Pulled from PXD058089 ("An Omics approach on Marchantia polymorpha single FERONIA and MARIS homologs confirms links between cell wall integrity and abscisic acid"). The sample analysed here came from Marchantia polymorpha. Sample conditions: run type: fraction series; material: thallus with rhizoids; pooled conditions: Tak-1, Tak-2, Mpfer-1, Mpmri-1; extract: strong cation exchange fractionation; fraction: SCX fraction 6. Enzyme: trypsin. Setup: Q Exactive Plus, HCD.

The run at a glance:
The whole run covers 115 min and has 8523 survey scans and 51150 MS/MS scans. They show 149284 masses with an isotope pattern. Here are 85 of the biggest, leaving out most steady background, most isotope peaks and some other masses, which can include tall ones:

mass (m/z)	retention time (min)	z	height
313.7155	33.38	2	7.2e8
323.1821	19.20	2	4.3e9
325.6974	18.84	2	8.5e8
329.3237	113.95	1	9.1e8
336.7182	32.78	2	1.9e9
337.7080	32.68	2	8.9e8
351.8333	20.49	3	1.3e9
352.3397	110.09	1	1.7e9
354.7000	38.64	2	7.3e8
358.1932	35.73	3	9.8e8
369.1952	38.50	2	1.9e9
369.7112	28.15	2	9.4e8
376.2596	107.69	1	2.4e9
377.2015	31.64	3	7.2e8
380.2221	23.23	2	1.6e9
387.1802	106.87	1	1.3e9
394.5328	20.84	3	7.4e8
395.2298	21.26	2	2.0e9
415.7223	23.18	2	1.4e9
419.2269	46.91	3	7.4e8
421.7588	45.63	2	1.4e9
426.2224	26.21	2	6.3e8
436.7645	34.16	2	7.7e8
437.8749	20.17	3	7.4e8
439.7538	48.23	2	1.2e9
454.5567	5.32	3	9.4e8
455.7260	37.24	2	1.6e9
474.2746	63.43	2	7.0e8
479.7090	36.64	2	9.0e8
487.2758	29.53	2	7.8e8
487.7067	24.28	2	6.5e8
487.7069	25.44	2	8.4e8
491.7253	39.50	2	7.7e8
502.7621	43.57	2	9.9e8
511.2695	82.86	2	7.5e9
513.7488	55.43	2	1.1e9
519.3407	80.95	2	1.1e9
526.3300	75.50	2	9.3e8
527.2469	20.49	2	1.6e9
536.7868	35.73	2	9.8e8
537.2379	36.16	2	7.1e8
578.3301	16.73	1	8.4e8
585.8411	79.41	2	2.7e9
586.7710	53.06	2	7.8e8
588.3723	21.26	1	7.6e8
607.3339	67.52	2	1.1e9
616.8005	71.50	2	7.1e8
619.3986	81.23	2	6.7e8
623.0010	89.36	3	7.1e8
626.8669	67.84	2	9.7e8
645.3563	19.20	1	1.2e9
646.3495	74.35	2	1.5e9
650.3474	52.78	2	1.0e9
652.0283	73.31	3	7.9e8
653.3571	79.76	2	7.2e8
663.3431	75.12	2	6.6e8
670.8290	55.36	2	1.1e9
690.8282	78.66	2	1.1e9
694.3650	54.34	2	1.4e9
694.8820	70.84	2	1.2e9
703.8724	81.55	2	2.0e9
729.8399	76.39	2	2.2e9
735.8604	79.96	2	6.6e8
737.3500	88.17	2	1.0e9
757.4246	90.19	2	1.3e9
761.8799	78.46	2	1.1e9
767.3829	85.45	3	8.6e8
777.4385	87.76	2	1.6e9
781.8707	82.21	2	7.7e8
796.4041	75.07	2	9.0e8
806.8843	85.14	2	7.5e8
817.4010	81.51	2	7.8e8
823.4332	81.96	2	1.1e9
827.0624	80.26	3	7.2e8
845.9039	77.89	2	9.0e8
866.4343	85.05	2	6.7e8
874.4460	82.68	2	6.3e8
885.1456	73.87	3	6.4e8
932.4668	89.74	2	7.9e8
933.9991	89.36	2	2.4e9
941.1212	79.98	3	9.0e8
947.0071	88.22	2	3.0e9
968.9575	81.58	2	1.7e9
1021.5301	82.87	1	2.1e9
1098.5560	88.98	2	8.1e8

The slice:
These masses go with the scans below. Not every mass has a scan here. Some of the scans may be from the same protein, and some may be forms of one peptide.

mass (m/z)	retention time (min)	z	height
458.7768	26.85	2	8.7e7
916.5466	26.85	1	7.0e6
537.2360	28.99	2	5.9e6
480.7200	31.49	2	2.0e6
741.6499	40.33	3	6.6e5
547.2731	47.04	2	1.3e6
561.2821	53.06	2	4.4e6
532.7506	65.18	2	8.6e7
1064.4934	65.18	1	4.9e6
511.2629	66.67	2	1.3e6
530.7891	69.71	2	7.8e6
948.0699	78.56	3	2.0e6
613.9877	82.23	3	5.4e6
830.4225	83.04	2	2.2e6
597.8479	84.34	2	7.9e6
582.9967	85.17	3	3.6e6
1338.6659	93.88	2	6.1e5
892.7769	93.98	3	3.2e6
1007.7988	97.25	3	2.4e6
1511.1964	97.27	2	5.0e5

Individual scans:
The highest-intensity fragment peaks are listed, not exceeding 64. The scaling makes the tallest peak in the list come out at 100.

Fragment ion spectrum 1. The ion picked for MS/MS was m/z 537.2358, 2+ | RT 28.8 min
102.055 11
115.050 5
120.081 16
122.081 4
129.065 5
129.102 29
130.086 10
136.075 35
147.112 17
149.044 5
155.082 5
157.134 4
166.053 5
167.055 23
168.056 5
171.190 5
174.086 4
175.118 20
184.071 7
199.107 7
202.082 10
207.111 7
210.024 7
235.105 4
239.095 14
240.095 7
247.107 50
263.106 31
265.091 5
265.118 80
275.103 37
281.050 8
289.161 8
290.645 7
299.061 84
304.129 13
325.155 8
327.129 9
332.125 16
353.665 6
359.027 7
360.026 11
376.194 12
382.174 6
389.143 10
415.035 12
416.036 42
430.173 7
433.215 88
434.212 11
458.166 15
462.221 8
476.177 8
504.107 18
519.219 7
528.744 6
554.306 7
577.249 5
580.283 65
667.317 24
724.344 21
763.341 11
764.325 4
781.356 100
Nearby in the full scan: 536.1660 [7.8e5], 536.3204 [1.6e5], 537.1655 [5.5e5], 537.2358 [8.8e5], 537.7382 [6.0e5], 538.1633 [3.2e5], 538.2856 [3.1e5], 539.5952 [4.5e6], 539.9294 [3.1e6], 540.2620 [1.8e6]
Shortlist:
* EYGGSFGSNR: very high, 99%
Protein: RNA helicase (AXG93_2035s1410, A0A176VQ24)
Ion assignments: 102.06 -> a1; 115.05 -> int. GG; 120.08 -> Imm-F; 136.08 -> Imm-Y; 174.09 -> int. SN-CO; 175.12 -> y1; 184.07 -> int. SN-H2O; 202.08 -> int. SN; 207.11 -> int. SF-CO; 235.11 -> int. SF; 265.12 -> a2; 275.10 -> b2-H2O; 289.16 -> y2; 290.65 -> y5++; 325.16 -> y6-H2O++; 332.13 -> b3-H2O; 353.67 -> y7-H2O++; 376.19 -> y3; 382.17 -> y8-H2O++; 389.14 -> b4-H2O; 433.22 -> y4; 476.18 -> b5-H2O; 580.28 -> y5; 667.32 -> y6; 763.34 -> y8-H2O; 764.33 -> y8-NH3; 781.36 -> y8

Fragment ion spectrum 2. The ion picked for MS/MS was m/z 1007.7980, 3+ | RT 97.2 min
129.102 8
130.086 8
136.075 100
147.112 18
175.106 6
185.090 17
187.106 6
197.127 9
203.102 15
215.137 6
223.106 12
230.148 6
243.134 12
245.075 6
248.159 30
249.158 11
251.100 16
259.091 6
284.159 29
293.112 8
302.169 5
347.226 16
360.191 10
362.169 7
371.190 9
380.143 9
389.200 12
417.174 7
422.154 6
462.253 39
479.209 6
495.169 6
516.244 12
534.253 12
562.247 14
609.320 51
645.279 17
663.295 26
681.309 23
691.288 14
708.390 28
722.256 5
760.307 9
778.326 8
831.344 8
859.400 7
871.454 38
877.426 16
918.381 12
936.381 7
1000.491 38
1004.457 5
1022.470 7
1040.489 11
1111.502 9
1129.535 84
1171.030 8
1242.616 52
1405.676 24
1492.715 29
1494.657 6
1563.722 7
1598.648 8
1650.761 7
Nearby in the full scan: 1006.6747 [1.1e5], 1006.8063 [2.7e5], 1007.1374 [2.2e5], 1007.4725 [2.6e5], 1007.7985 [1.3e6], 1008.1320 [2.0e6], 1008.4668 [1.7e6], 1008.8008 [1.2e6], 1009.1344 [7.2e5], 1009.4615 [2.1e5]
Shortlist:
* TTVSYEPVYSDESASYIEEYVFDVTK: very high, 99%
Protein: Aconitase/3-isopropylmalate dehydratase large subunit alpha/beta/alpha domain-containing protein (AXG93_1783s1150, A0A176VF13)
Ion assignments: 129.10 -> y1-H2O; 130.09 -> y1-NH3; 136.08 -> Imm-Y; 147.11 -> y1; 175.11 -> a2; 185.09 -> b2-H2O; 187.11 -> int. VS; 197.13 -> int. PV; 203.10 -> b2; 215.14 -> int. IE-CO; 223.11 -> int. SY-CO; 230.15 -> y2-H2O; 243.13 -> int. IE; 245.08 -> int. DE; 248.16 -> y2; 251.10 -> int. SY; 259.09 -> int. EE; 284.16 -> b3-H2O; 293.11 -> int. YE; 302.17 -> b3; 347.23 -> y3; 360.19 -> int. PVY; 362.17 -> int. VFD; 371.19 -> b4-H2O; 380.14 -> int. SYE; 389.20 -> b4; 422.15 -> int. EEY; 462.25 -> y4; 479.21 -> int. VSYE; 495.17 -> int. YSDE; 534.25 -> b5-H2O; 562.25 -> int. PVYSD; 609.32 -> y5; 663.30 -> b6-H2O; 681.31 -> b6; 691.29 -> int. PVYSDE; 708.39 -> y6; 871.45 -> y7; 877.43 -> b8; 1000.49 -> y8; 1022.47 -> b9-H2O; 1040.49 -> b9; 1129.54 -> y9; 1171.03 -> y20++; 1242.62 -> y10; 1405.68 -> y11; 1492.72 -> y12

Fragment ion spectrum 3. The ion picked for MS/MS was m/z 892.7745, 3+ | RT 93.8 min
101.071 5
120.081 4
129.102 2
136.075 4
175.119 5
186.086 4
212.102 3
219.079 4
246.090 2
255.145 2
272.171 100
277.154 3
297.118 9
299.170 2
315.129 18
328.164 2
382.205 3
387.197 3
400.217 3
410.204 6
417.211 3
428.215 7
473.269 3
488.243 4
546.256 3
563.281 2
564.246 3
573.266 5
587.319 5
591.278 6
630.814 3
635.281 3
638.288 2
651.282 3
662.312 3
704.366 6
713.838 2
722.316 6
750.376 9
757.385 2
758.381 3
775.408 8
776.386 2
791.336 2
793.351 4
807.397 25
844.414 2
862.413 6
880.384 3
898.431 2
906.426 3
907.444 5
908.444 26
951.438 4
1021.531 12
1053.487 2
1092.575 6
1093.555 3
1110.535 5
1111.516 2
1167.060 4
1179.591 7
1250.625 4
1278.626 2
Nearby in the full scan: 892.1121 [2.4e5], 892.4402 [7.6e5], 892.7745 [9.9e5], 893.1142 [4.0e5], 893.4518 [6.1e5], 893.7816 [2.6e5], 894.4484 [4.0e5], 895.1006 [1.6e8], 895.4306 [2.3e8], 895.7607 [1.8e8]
Shortlist:
* EGQIYLASPFTAM[+15.9949]ASALTGYVTDPR via the M+1 peak: very high, 98%
Protein: Aconitase/3-isopropylmalate dehydratase large subunit alpha/beta/alpha domain-containing protein (AXG93_1783s1150, A0A176VF13)
Ion assignments: 101.07 -> Imm-Q; 120.08 -> Imm-F; 136.08 -> Imm-Y; 175.12 -> y1; 186.09 -> int. GQ; 219.08 -> int. AM[+15.9949]; 255.15 -> y2-NH3; 272.17 -> y2; 277.15 -> int. IY; 297.12 -> b3-H2O; 299.17 -> int. GQI; 315.13 -> b3; 387.20 -> y3; 400.22 -> a4; 410.20 -> b4-H2O; 417.21 -> int. PFTA; 428.22 -> b4; 488.24 -> y4; 563.28 -> a5; 564.25 -> int. PFTAM[+15.9949]; 573.27 -> b5-H2O; 587.32 -> y5; 591.28 -> b5; 635.28 -> int. PFTAM[+15.9949]A; 704.37 -> b6; 750.38 -> y6; 757.39 -> b7-H2O; 758.38 -> b7-NH3; 775.41 -> b7; 776.39 -> y15-H2O++; 807.40 -> y7; 844.41 -> b8-H2O; 898.43 -> y17-H2O++; 907.44 -> y17++; 908.44 -> y8; 1021.53 -> y9; 1092.58 -> y10; 1179.59 -> y11; 1250.63 -> y12; 1278.63 -> b12

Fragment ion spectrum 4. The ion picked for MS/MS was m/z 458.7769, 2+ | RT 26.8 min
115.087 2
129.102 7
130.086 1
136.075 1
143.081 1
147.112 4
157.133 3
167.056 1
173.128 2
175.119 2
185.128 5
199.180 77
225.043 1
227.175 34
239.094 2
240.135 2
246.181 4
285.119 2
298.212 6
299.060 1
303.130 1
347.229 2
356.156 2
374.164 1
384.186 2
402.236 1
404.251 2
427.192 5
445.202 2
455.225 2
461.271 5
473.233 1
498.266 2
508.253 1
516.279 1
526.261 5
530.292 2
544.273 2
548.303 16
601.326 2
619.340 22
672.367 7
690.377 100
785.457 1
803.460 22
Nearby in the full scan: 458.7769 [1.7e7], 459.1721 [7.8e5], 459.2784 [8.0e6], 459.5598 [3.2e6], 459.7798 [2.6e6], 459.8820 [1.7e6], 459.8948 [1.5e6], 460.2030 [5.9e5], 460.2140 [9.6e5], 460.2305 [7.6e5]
Shortlist:
* ILAASGGTVK: very high, 99%
Protein: Aconitase/3-isopropylmalate dehydratase large subunit alpha/beta/alpha domain-containing protein (AXG93_1783s1150, A0A176VF13)
Ion assignments: 115.09 -> int. AA-CO; 129.10 -> y1-H2O; 130.09 -> y1-NH3; 143.08 -> int. AA; 147.11 -> y1; 157.13 -> int. LA-CO; 185.13 -> int. LA; 199.18 -> a2; 227.18 -> b2; 246.18 -> y2; 298.21 -> b3; 303.13 -> int. SGGT; 347.23 -> y3; 402.24 -> y9++; 404.25 -> y4; 461.27 -> y5; 530.29 -> y6-H2O; 548.30 -> y6; 601.33 -> y7-H2O; 619.34 -> y7; 672.37 -> y8-H2O; 690.38 -> y8; 785.46 -> y9-H2O; 803.46 -> y9

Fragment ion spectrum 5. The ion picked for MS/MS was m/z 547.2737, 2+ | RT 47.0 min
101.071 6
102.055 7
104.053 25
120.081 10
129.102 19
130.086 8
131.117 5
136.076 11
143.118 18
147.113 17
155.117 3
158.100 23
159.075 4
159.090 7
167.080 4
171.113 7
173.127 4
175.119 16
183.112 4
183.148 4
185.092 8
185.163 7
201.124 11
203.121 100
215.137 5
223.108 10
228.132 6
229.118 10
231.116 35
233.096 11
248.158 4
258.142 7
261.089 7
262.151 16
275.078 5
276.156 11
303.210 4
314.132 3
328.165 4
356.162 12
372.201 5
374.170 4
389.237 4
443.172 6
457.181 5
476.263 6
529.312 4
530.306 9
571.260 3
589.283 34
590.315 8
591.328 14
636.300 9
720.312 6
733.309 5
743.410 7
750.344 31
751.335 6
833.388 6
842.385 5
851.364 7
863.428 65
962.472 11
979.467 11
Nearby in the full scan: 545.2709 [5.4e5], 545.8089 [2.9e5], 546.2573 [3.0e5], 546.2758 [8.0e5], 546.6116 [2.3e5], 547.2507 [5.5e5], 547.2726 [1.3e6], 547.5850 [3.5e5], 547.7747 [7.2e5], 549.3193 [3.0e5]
Shortlist:
* MVINC[+57.0215]SIEK: very high, 99%
Protein: Bet v I/Major latex protein domain-containing protein (Mp_1g02120, A0AAF6AKM0)
Ion assignments: 102.06 -> Imm-E; 104.05 -> Imm-M; 129.10 -> y1-H2O; 130.09 -> y1-NH3; 147.11 -> y1; 173.13 -> int. SI-CO; 183.11 -> int. SI-H2O; 201.12 -> int. SI; 203.12 -> a2; 228.13 -> int. IN; 231.12 -> b2; 258.14 -> y2-H2O; 276.16 -> y2; 389.24 -> y3; 636.30 -> y5; 750.34 -> y6; 863.43 -> y7

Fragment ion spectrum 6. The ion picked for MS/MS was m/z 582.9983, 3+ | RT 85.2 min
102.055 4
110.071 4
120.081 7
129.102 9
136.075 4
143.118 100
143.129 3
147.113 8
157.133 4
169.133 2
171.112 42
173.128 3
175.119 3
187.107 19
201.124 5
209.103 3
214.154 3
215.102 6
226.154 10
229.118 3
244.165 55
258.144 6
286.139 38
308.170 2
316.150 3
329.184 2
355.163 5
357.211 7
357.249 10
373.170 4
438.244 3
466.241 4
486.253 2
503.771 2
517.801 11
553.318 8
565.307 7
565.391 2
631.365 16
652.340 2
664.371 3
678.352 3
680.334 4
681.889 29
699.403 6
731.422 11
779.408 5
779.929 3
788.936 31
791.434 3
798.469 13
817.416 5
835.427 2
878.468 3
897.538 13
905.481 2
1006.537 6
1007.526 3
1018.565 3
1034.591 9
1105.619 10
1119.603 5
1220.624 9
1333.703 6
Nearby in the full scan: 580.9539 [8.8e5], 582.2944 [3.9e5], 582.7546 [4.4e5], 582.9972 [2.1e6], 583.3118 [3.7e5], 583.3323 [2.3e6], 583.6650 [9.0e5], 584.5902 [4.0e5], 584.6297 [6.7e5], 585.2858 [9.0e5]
Shortlist:
* GLDVTGVAHVVNLDLPK: very high, 99%
Protein: RNA helicase (AXG93_2035s1410, A0A176VQ24)
Ion assignments: 110.07 -> Imm-H; 129.10 -> y1-H2O; 143.12 -> a2; 147.11 -> y1; 171.11 -> b2; 173.13 -> int. VT-CO; 187.11 -> int. DV-CO; 201.12 -> int. VT; 209.10 -> int. AH; 215.10 -> int. DV; 226.15 -> y2-H2O; 229.12 -> int. LD; 244.17 -> y2; 258.14 -> a3; 286.14 -> b3; 308.17 -> int. VAH; 316.15 -> int. DVT; 357.21 -> int. VTGV; 357.25 -> y3; 373.17 -> int. DVTG; 486.25 -> b5; 517.80 -> y9++; 553.32 -> y10++; 631.37 -> y12++; 681.89 -> y13++; 699.40 -> y6; 731.42 -> y14++; 779.93 -> y15-H2O++; 788.94 -> y15++; 798.47 -> y7; 897.54 -> y8; 1034.59 -> y9

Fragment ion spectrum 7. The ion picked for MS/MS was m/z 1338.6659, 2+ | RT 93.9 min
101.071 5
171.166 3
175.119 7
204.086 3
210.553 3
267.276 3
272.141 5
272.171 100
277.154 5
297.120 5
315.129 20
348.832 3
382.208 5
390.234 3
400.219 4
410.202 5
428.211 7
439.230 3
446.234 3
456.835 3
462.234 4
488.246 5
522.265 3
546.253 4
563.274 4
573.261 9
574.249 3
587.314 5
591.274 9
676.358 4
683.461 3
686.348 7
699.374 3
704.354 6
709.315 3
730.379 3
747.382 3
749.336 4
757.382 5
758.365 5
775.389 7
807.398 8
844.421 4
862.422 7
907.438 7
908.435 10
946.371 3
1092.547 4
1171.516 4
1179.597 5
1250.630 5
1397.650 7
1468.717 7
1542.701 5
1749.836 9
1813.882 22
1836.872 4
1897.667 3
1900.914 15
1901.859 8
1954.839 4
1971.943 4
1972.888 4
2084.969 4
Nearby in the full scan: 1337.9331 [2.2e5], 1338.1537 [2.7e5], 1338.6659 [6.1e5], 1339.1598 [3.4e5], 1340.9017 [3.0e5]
Shortlist:
* EGQIYLASPFTAM[+15.9949]ASALTGYVTDPR via the M+1 peak: high, 90%
Protein: Aconitase/3-isopropylmalate dehydratase large subunit alpha/beta/alpha domain-containing protein (AXG93_1783s1150, A0A176VF13)
Ion assignments: 101.07 -> Imm-Q; 175.12 -> y1; 272.17 -> y2; 277.15 -> int. IY; 297.12 -> b3-H2O; 315.13 -> b3; 400.22 -> a4; 410.20 -> b4-H2O; 428.21 -> b4; 462.23 -> int. GQIY; 488.25 -> y4; 573.26 -> b5-H2O; 574.25 -> b5-NH3; 587.31 -> y5; 591.27 -> b5; 686.35 -> b6-H2O; 704.35 -> b6; 757.38 -> b7-H2O; 758.37 -> b7-NH3; 775.39 -> b7; 807.40 -> y7; 844.42 -> b8-H2O; 862.42 -> b8; 907.44 -> y17++; 908.44 -> y8; 1179.60 -> y11; 1250.63 -> y12; 1397.65 -> y13; 1468.72 -> y14; 1749.84 -> b17-H2O; 1813.88 -> y17; 1900.91 -> y18; 1971.94 -> y19

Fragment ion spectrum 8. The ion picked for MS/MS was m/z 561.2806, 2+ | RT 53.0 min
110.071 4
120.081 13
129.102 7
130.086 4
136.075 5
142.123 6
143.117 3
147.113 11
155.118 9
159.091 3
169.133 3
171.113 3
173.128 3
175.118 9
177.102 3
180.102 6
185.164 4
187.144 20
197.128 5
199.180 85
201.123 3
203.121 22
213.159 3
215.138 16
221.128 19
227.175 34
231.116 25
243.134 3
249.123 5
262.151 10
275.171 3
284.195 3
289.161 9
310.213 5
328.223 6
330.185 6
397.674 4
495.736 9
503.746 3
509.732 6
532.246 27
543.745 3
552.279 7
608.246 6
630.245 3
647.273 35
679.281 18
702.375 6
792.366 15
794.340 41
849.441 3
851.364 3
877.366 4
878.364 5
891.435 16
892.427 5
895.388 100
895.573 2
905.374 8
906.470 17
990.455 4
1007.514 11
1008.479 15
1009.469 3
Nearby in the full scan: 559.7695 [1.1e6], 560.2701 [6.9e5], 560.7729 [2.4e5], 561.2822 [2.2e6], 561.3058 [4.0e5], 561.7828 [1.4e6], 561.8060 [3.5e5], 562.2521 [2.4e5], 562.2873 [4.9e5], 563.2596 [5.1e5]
Shortlist:
* LLTFDNENR: very high, 99%
Protein: Bet v I/Major latex protein domain-containing protein (Mp_1g02120, A0AAF6AKM0)
Ion assignments: 120.08 -> Imm-F; 175.12 -> y1; 187.14 -> int. LT-CO; 197.13 -> int. LT-H2O; 199.18 -> a2; 215.14 -> int. LT; 221.13 -> int. TF-CO; 227.18 -> b2; 249.12 -> int. TF; 289.16 -> y2; 310.21 -> b3-H2O; 328.22 -> b3; 397.67 -> y6++; 495.74 -> y8-H2O++; 532.25 -> y4; 552.28 -> precursor-H2O++; 630.25 -> y5-NH3; 647.27 -> y5; 794.34 -> y6; 878.36 -> y7-NH3; 895.39 -> y7; 990.46 -> y8-H2O; 1008.48 -> y8

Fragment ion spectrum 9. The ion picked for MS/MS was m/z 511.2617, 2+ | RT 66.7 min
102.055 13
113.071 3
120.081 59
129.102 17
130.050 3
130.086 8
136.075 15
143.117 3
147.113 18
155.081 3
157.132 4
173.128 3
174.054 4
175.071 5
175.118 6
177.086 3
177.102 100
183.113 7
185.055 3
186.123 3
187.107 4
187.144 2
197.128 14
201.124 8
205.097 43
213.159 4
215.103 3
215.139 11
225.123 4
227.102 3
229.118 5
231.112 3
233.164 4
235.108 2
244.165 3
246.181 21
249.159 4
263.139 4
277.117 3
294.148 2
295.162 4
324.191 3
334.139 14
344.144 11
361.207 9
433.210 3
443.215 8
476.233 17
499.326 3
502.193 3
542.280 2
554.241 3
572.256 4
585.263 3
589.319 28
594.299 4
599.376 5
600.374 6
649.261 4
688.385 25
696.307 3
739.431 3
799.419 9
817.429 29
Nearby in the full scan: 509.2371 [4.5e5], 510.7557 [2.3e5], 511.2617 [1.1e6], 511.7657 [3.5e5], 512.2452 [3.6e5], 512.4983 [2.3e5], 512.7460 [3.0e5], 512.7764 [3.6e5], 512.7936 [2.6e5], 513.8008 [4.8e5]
Shortlist:
* GFEVIDDVK: very high, 99%
Protein: Peroxidase (AXG93_3884s1170, A0A176WAT5)
Ion assignments: 102.06 -> Imm-E; 120.08 -> Imm-F; 129.10 -> y1-H2O; 130.09 -> y1-NH3; 147.11 -> y1; 177.10 -> a2; 187.11 -> int. DV-CO; 201.12 -> int. EV-CO; 205.10 -> b2; 213.16 -> int. VI; 215.10 -> int. DV; 229.12 -> int. EV; 246.18 -> y2; 277.12 -> int. FE; 295.16 -> y5++; 334.14 -> b3; 344.14 -> int. IDD; 361.21 -> y3; 433.21 -> b4; 443.22 -> int. VIDD; 476.23 -> y4; 589.32 -> y5; 688.39 -> y6; 799.42 -> y7-H2O; 817.43 -> y7

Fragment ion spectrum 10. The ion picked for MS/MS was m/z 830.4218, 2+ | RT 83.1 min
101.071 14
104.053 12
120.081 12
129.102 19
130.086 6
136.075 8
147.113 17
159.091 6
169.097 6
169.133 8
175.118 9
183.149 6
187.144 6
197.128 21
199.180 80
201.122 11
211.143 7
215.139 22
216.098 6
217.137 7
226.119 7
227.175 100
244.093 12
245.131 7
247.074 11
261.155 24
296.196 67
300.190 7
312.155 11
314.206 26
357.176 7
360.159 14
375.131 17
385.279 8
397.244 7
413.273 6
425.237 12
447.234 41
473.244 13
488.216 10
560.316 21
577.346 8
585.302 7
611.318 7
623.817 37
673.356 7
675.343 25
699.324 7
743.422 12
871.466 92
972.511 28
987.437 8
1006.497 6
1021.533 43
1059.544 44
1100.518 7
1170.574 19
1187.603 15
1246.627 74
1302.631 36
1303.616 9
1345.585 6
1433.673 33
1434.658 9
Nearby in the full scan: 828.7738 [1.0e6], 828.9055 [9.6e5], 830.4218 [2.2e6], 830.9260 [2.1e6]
Shortlist:
* ILMDQSTPVDIWNK: very high, 99%
Protein: Peroxidase (AXG93_3884s1170, A0A176WAT5)
Ion assignments: 101.07 -> Imm-Q; 104.05 -> Imm-M; 129.10 -> y1-H2O; 130.09 -> y1-NH3; 147.11 -> y1; 159.09 -> Imm-W; 169.13 -> int. PV-CO; 197.13 -> int. PV; 199.18 -> a2; 216.10 -> int. QS; 217.14 -> int. LM-CO; 227.18 -> b2; 244.09 -> int. DQ; 245.13 -> int. LM; 247.07 -> int. MD; 261.16 -> y2; 312.16 -> int. PVD; 360.16 -> int. LMD; 375.13 -> int. MDQ; 425.24 -> int. PVDI; 447.23 -> y3; 473.24 -> b4; 488.22 -> int. LMDQ; 560.32 -> y4; 585.30 -> y10-H2O++; 611.32 -> int. PVDIW; 675.34 -> y5; 871.47 -> y7; 972.51 -> y8; 1059.54 -> y9; 1100.52 -> b10; 1170.57 -> y10-NH3; 1187.60 -> y10; 1302.63 -> y11; 1433.67 -> y12

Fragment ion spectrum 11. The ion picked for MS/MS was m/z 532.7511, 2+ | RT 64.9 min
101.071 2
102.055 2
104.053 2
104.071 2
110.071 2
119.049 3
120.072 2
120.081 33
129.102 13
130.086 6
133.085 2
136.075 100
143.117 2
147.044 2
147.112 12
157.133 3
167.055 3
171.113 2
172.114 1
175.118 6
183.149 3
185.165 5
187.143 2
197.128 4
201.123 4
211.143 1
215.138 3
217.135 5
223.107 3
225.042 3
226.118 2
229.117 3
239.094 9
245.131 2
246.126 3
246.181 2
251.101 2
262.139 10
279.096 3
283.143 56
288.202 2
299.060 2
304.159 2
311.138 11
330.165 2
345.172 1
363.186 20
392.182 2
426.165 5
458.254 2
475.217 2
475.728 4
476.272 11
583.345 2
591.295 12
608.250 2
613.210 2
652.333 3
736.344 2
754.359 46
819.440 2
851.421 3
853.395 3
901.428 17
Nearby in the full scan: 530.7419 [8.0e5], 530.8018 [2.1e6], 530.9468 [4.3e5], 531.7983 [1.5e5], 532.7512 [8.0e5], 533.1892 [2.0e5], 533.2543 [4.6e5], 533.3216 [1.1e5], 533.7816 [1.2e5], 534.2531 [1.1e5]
Shortlist:
* YFYDITDK: very high, 99%
Protein: Aconitase/3-isopropylmalate dehydratase large subunit alpha/beta/alpha domain-containing protein (AXG93_1783s1150, A0A176VF13)
Ion assignments: 120.08 -> Imm-F; 129.10 -> y1-H2O; 130.09 -> y1-NH3; 136.08 -> Imm-Y; 147.11 -> y1; 187.14 -> int. IT-CO; 197.13 -> int. IT-H2O; 201.12 -> int. DI-CO; 215.14 -> int. IT; 229.12 -> int. DI; 251.10 -> int. YD-CO; 262.14 -> y2; 279.10 -> int. YD; 283.14 -> a2; 311.14 -> b2; 330.17 -> int. DIT; 345.17 -> y3-H2O; 363.19 -> y3; 392.18 -> int. YDI; 426.17 -> int. FYD; 476.27 -> y4; 591.30 -> y5; 736.34 -> y6-H2O; 754.36 -> y6; 901.43 -> y7

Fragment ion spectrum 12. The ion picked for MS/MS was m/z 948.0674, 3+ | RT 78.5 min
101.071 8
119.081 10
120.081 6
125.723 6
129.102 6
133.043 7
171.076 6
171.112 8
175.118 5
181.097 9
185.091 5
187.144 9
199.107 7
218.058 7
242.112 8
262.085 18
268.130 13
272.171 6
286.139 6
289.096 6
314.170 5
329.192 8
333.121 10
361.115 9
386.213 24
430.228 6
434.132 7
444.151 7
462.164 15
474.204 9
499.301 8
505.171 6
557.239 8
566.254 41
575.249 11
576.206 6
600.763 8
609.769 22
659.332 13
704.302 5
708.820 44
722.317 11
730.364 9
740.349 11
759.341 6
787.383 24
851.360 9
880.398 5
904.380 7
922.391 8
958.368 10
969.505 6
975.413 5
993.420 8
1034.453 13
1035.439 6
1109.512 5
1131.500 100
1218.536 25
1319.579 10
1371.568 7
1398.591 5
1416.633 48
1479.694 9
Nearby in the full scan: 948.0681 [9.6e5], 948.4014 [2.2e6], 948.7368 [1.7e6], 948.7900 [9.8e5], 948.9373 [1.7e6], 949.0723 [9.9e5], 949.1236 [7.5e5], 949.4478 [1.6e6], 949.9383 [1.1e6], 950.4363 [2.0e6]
Shortlist:
* TC[+57.0215]AELFEAAGC[+57.0215]DTPTSPSC[+57.0215]GAC[+57.0215]LGGPR: very high, 99%
Protein: Aconitase/3-isopropylmalate dehydratase large subunit alpha/beta/alpha domain-containing protein (AXG93_1783s1150, A0A176VF13)
Ion assignments: 120.08 -> Imm-F; 133.04 -> Imm-C(cam); 171.11 -> int. LG; 175.12 -> y1; 181.10 -> int. TP-H2O; 185.09 -> int. SP; 199.11 -> int. TP; 218.06 -> int. GC[+57.0215]; 262.09 -> b2; 268.13 -> int. PTS-H2O; 272.17 -> y2; 286.14 -> int. PTS; 289.10 -> int. AGC[+57.0215]; 314.17 -> int. AEL; 329.19 -> y3; 333.12 -> b3; 361.12 -> int. C[+57.0215]AE; 386.21 -> y4; 434.13 -> int. GC[+57.0215]DT; 444.15 -> b4-H2O; 462.16 -> b4; 499.30 -> y5; 557.24 -> b5-H2O; 566.25 -> y11++; 575.25 -> b5; 600.76 -> y12-H2O++; 609.77 -> y12++; 659.33 -> y6; 704.30 -> b6-H2O; 708.82 -> y14++; 722.32 -> b6; 730.36 -> y7; 759.34 -> y15++; 787.38 -> y8; 851.36 -> b7; 904.38 -> b8-H2O; 922.39 -> b8; 975.41 -> b9-H2O; 1034.45 -> y10; 1131.50 -> y11; 1218.54 -> y12; 1319.58 -> y13; 1416.63 -> y14

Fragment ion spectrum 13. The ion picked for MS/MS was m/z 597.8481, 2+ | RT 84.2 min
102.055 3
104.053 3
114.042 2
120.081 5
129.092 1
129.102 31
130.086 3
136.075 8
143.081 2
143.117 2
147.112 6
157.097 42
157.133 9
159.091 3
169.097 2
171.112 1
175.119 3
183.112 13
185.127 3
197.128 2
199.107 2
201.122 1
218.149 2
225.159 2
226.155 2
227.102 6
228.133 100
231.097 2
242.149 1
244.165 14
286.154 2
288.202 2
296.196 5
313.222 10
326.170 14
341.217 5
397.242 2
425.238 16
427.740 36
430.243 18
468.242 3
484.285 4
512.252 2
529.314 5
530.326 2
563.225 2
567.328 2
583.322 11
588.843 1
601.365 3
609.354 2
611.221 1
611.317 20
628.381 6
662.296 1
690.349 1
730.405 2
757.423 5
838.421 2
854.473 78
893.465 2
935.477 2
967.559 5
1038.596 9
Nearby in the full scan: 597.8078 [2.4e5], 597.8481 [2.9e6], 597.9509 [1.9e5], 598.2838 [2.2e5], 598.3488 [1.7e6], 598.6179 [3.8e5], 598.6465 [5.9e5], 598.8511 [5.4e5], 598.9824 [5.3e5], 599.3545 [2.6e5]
Shortlist:
* GVALPEVVWPK: very high, 99%
Protein: RNA helicase (AXG93_2035s1410, A0A176VQ24)
Ion assignments: 102.06 -> Imm-E; 129.10 -> a2; 130.09 -> y1-NH3; 143.12 -> int. VA-CO; 147.11 -> y1; 157.10 -> b2; 157.13 -> int. AL-CO; 159.09 -> Imm-W; 171.11 -> int. VA; 185.13 -> int. AL; 199.11 -> int. PE-CO; 226.16 -> y2-H2O; 227.10 -> int. PE; 228.13 -> b3; 244.17 -> y2; 286.15 -> int. VW; 313.22 -> a4; 326.17 -> int. PEV; 341.22 -> b4; 425.24 -> int. PEVV; 427.74 -> y7++; 430.24 -> y3; 484.29 -> y8++; 529.31 -> y4; 588.84 -> precursor-H2O++; 611.32 -> int. PEVVW; 628.38 -> y5; 757.42 -> y6; 854.47 -> y7; 967.56 -> y8; 1038.60 -> y9

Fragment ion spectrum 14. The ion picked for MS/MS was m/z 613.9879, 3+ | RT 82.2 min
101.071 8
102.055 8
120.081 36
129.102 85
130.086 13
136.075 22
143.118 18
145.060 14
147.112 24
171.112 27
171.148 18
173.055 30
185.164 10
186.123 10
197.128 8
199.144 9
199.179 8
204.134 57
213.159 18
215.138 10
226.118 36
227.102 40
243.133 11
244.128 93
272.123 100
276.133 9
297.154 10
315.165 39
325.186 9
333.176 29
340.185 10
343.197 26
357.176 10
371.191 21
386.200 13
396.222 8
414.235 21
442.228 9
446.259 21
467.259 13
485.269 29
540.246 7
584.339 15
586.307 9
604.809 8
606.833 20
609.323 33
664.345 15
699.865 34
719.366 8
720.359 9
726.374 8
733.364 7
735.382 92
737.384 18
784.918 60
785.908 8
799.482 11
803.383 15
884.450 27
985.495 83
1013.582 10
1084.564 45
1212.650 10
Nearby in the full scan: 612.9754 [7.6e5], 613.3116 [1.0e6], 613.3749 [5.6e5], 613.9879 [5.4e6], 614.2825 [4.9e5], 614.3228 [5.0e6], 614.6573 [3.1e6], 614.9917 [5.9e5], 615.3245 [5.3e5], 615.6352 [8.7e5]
Shortlist:
* N[+0.9840]GVVAADKVTFQYLEGK: high, 95%
Protein: Aconitase/3-isopropylmalate dehydratase large subunit alpha/beta/alpha domain-containing protein (AXG93_1783s1150, A0A176VF13)
Ion assignments: 101.07 -> Imm-Q; 102.06 -> Imm-E; 120.08 -> Imm-F; 129.10 -> y1-H2O; 130.09 -> y1-NH3; 136.08 -> Imm-Y; 143.12 -> int. VA-CO; 145.06 -> a2; 147.11 -> y1; 171.11 -> int. VA; 171.15 -> int. VV-CO; 173.06 -> b2; 186.12 -> y2-H2O; 199.14 -> int. VV; 204.13 -> y2; 215.14 -> int. LE-CO; 243.13 -> int. LE; 244.13 -> a3; 272.12 -> b3; 276.13 -> int. FQ; 315.17 -> y3-H2O; 333.18 -> y3; 343.20 -> a4; 357.18 -> int. VAAD; 371.19 -> b4; 386.20 -> int. AADK; 414.24 -> a5; 442.23 -> b5; 446.26 -> y4; 540.25 -> int. TFQY; 606.83 -> y10++; 609.32 -> y5; 664.35 -> y11++; 699.87 -> y12++; 719.37 -> y6-H2O; 720.36 -> y6-NH3; 726.37 -> y13-H2O++; 735.38 -> y13++; 737.38 -> y6; 784.92 -> y14++; 884.45 -> y7; 985.50 -> y8; 1084.56 -> y9; 1212.65 -> y10

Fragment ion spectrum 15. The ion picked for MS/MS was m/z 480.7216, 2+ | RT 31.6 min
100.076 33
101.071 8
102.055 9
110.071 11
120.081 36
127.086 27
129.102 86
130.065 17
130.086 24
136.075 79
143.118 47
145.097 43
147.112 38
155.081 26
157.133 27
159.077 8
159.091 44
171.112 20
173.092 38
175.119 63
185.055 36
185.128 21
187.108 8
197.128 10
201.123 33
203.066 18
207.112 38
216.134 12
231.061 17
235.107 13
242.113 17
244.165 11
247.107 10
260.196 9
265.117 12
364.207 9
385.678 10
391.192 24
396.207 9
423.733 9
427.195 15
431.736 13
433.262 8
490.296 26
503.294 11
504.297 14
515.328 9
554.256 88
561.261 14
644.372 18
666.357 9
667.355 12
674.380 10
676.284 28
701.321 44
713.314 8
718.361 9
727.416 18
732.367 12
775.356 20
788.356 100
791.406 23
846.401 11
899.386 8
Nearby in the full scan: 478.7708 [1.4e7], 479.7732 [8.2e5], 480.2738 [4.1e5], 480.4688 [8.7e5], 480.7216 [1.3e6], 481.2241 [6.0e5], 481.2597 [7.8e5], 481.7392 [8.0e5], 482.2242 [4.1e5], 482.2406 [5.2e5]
Shortlist:
* ATSFYTDR: moderate, 80%
Protein: RNA helicase (AXG93_2035s1410, A0A176VQ24), if the peptide is right
Ion assignments: 120.08 -> Imm-F; 136.08 -> Imm-Y; 145.10 -> a2; 155.08 -> b2-H2O; 173.09 -> b2; 175.12 -> y1; 242.11 -> b3-H2O; 385.68 -> y6-H2O++; 391.19 -> y3; 554.26 -> y4; 701.32 -> y5; 788.36 -> y6

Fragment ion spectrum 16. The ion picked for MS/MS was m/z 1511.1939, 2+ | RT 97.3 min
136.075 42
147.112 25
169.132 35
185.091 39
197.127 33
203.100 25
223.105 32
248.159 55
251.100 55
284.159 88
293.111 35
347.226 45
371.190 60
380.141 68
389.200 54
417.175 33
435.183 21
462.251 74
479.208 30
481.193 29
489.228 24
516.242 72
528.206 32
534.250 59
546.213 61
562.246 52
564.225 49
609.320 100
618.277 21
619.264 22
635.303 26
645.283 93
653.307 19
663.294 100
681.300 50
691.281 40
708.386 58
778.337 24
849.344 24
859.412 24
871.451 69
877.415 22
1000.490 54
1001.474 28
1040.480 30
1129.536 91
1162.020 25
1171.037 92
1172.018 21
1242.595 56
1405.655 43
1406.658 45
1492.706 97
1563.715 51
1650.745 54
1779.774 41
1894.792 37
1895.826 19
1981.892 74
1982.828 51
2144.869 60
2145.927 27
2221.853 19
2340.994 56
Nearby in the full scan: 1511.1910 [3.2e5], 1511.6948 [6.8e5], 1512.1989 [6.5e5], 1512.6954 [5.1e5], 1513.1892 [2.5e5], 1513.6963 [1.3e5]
Same neutral mass as scan 2, at another charge and at about the same time. Shared peaks include that scan's y4, y5, y6, y7, y8, y9, y12 and y20++.
Shortlist:
* TTVSYEPVYSDESASYIEEYVFDVTK: very high, 99%
Protein: Aconitase/3-isopropylmalate dehydratase large subunit alpha/beta/alpha domain-containing protein (AXG93_1783s1150, A0A176VF13)
Ion assignments: 136.08 -> Imm-Y; 147.11 -> y1; 169.13 -> int. PV-CO; 185.09 -> b2-H2O; 197.13 -> int. PV; 203.10 -> b2; 223.11 -> int. SY-CO; 248.16 -> y2; 251.10 -> int. SY; 284.16 -> b3-H2O; 293.11 -> int. YE; 347.23 -> y3; 371.19 -> b4-H2O; 380.14 -> int. SYE; 389.20 -> b4; 462.25 -> y4; 479.21 -> int. VSYE; 489.23 -> int. YEPV; 534.25 -> b5-H2O; 562.25 -> int. PVYSD; 609.32 -> y5; 653.31 -> a6; 663.29 -> b6-H2O; 681.30 -> b6; 708.39 -> y6; 859.41 -> b8-H2O; 871.45 -> y7; 877.42 -> b8; 1000.49 -> y8; 1040.48 -> b9; 1129.54 -> y9; 1162.02 -> y20-H2O++; 1171.04 -> y20++; 1492.71 -> y12; 1981.89 -> y17

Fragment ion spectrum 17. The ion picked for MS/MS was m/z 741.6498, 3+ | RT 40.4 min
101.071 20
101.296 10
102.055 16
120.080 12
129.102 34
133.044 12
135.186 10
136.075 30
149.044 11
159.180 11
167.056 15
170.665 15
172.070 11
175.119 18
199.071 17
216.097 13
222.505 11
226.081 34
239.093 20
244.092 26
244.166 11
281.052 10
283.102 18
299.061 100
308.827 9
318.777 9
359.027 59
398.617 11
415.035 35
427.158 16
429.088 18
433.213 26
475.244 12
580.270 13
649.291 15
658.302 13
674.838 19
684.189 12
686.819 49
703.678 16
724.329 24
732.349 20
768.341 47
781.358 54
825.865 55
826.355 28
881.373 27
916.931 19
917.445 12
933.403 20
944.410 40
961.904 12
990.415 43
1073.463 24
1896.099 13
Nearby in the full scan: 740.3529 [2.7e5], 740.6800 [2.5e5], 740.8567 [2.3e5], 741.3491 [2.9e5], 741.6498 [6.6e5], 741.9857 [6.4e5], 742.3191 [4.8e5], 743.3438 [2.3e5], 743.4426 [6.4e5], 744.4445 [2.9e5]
Relative to scan 1, the neutral mass is about 1149.47 Da heavier. Recurring here: that scan's y1, y4 and y8.
Shortlist:
* ENGGSQDYGGGKEYGGSFGSNR: very high, 99%
Protein: RNA helicase (AXG93_2035s1410, A0A176VQ24)
Ion assignments: 101.07 -> Imm-Q; 102.06 -> a1; 120.08 -> Imm-F; 136.08 -> Imm-Y; 172.07 -> int. NG; 175.12 -> y1; 216.10 -> a2; 226.08 -> b2-H2O; 244.09 -> b2; 283.10 -> b3-H2O; 427.16 -> b5-H2O; 433.21 -> y4; 649.29 -> y13-H2O++; 658.30 -> y13++; 686.82 -> y14++; 724.33 -> y7; 768.34 -> y15++; 781.36 -> y8; 825.87 -> y16++; 881.37 -> y17-NH3++; 933.40 -> y18++; 944.41 -> y9; 961.90 -> y19++; 990.42 -> y20++; 1073.46 -> y10

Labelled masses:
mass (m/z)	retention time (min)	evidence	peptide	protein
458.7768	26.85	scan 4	ILAASGGTVK	Aconitase/3-isopropylmalate dehydratase large subunit alpha/beta/alpha domain-containing protein (A0A176VF13)
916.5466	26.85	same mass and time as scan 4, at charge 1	ILAASGGTVK	Aconitase/3-isopropylmalate dehydratase large subunit alpha/beta/alpha domain-containing protein (A0A176VF13)
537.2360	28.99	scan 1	EYGGSFGSNR	RNA helicase (A0A176VQ24)
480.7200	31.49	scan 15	ATSFYTDR (uncertain)	RNA helicase (A0A176VQ24), if the peptide is right
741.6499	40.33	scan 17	ENGGSQDYGGGKEYGGSFGSNR	RNA helicase (A0A176VQ24)
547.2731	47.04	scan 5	MVINC[+57.0215]SIEK	Bet v I/Major latex protein domain-containing protein (A0AAF6AKM0)
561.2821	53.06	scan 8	LLTFDNENR	Bet v I/Major latex protein domain-containing protein (A0AAF6AKM0)
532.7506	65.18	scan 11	YFYDITDK	Aconitase/3-isopropylmalate dehydratase large subunit alpha/beta/alpha domain-containing protein (A0A176VF13)
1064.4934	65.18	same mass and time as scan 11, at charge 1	YFYDITDK	Aconitase/3-isopropylmalate dehydratase large subunit alpha/beta/alpha domain-containing protein (A0A176VF13)
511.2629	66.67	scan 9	GFEVIDDVK	Peroxidase (A0A176WAT5)
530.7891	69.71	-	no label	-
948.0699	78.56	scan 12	TC[+57.0215]AELFEAAGC[+57.0215]DTPTSPSC[+57.0215]GAC[+57.0215]LGGPR	Aconitase/3-isopropylmalate dehydratase large subunit alpha/beta/alpha domain-containing protein (A0A176VF13)
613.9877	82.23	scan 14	N[+0.9840]GVVAADKVTFQYLEGK	Aconitase/3-isopropylmalate dehydratase large subunit alpha/beta/alpha domain-containing protein (A0A176VF13)
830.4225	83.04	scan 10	ILMDQSTPVDIWNK	Peroxidase (A0A176WAT5)
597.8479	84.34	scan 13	GVALPEVVWPK	RNA helicase (A0A176VQ24)
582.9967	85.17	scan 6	GLDVTGVAHVVNLDLPK	RNA helicase (A0A176VQ24)
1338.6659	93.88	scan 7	EGQIYLASPFTAM[+15.9949]ASALTGYVTDPR via the M+1 peak	Aconitase/3-isopropylmalate dehydratase large subunit alpha/beta/alpha domain-containing protein (A0A176VF13)
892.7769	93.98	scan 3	EGQIYLASPFTAM[+15.9949]ASALTGYVTDPR via the M+1 peak	Aconitase/3-isopropylmalate dehydratase large subunit alpha/beta/alpha domain-containing protein (A0A176VF13)
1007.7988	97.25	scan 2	TTVSYEPVYSDESASYIEEYVFDVTK	Aconitase/3-isopropylmalate dehydratase large subunit alpha/beta/alpha domain-containing protein (A0A176VF13)
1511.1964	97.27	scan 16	TTVSYEPVYSDESASYIEEYVFDVTK	Aconitase/3-isopropylmalate dehydratase large subunit alpha/beta/alpha domain-containing protein (A0A176VF13)

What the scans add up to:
- Scans 1, 6, 13 and 17: 4 peptides of RNA helicase (AXG93_2035s1410, A0A176VQ24). These scans cover residues 27-48, 74-84 and 523-539 of its 654 residues. Scan 15 may belong here too.
- Scans 2, 3, 4, 7, 11, 12, 14 and 16: 6 peptides of Aconitase/3-isopropylmalate dehydratase large subunit alpha/beta/alpha domain-containing protein (AXG93_1783s1150, A0A176VF13). These scans cover residues 164-171, 306-348, 395-404, 431-457 and 485-509 of its 512 residues.
- Scans 5 and 8: 2 peptides of Bet v I/Major latex protein domain-containing protein (Mp_1g02120, A0AAF6AKM0). These scans cover residues 50-58 and 114-122 of its 228 residues.
- Scans 9 and 10: 2 peptides of Peroxidase (AXG93_3884s1170, A0A176WAT5). These scans cover residues 95-103 and 238-251 of its 322 residues.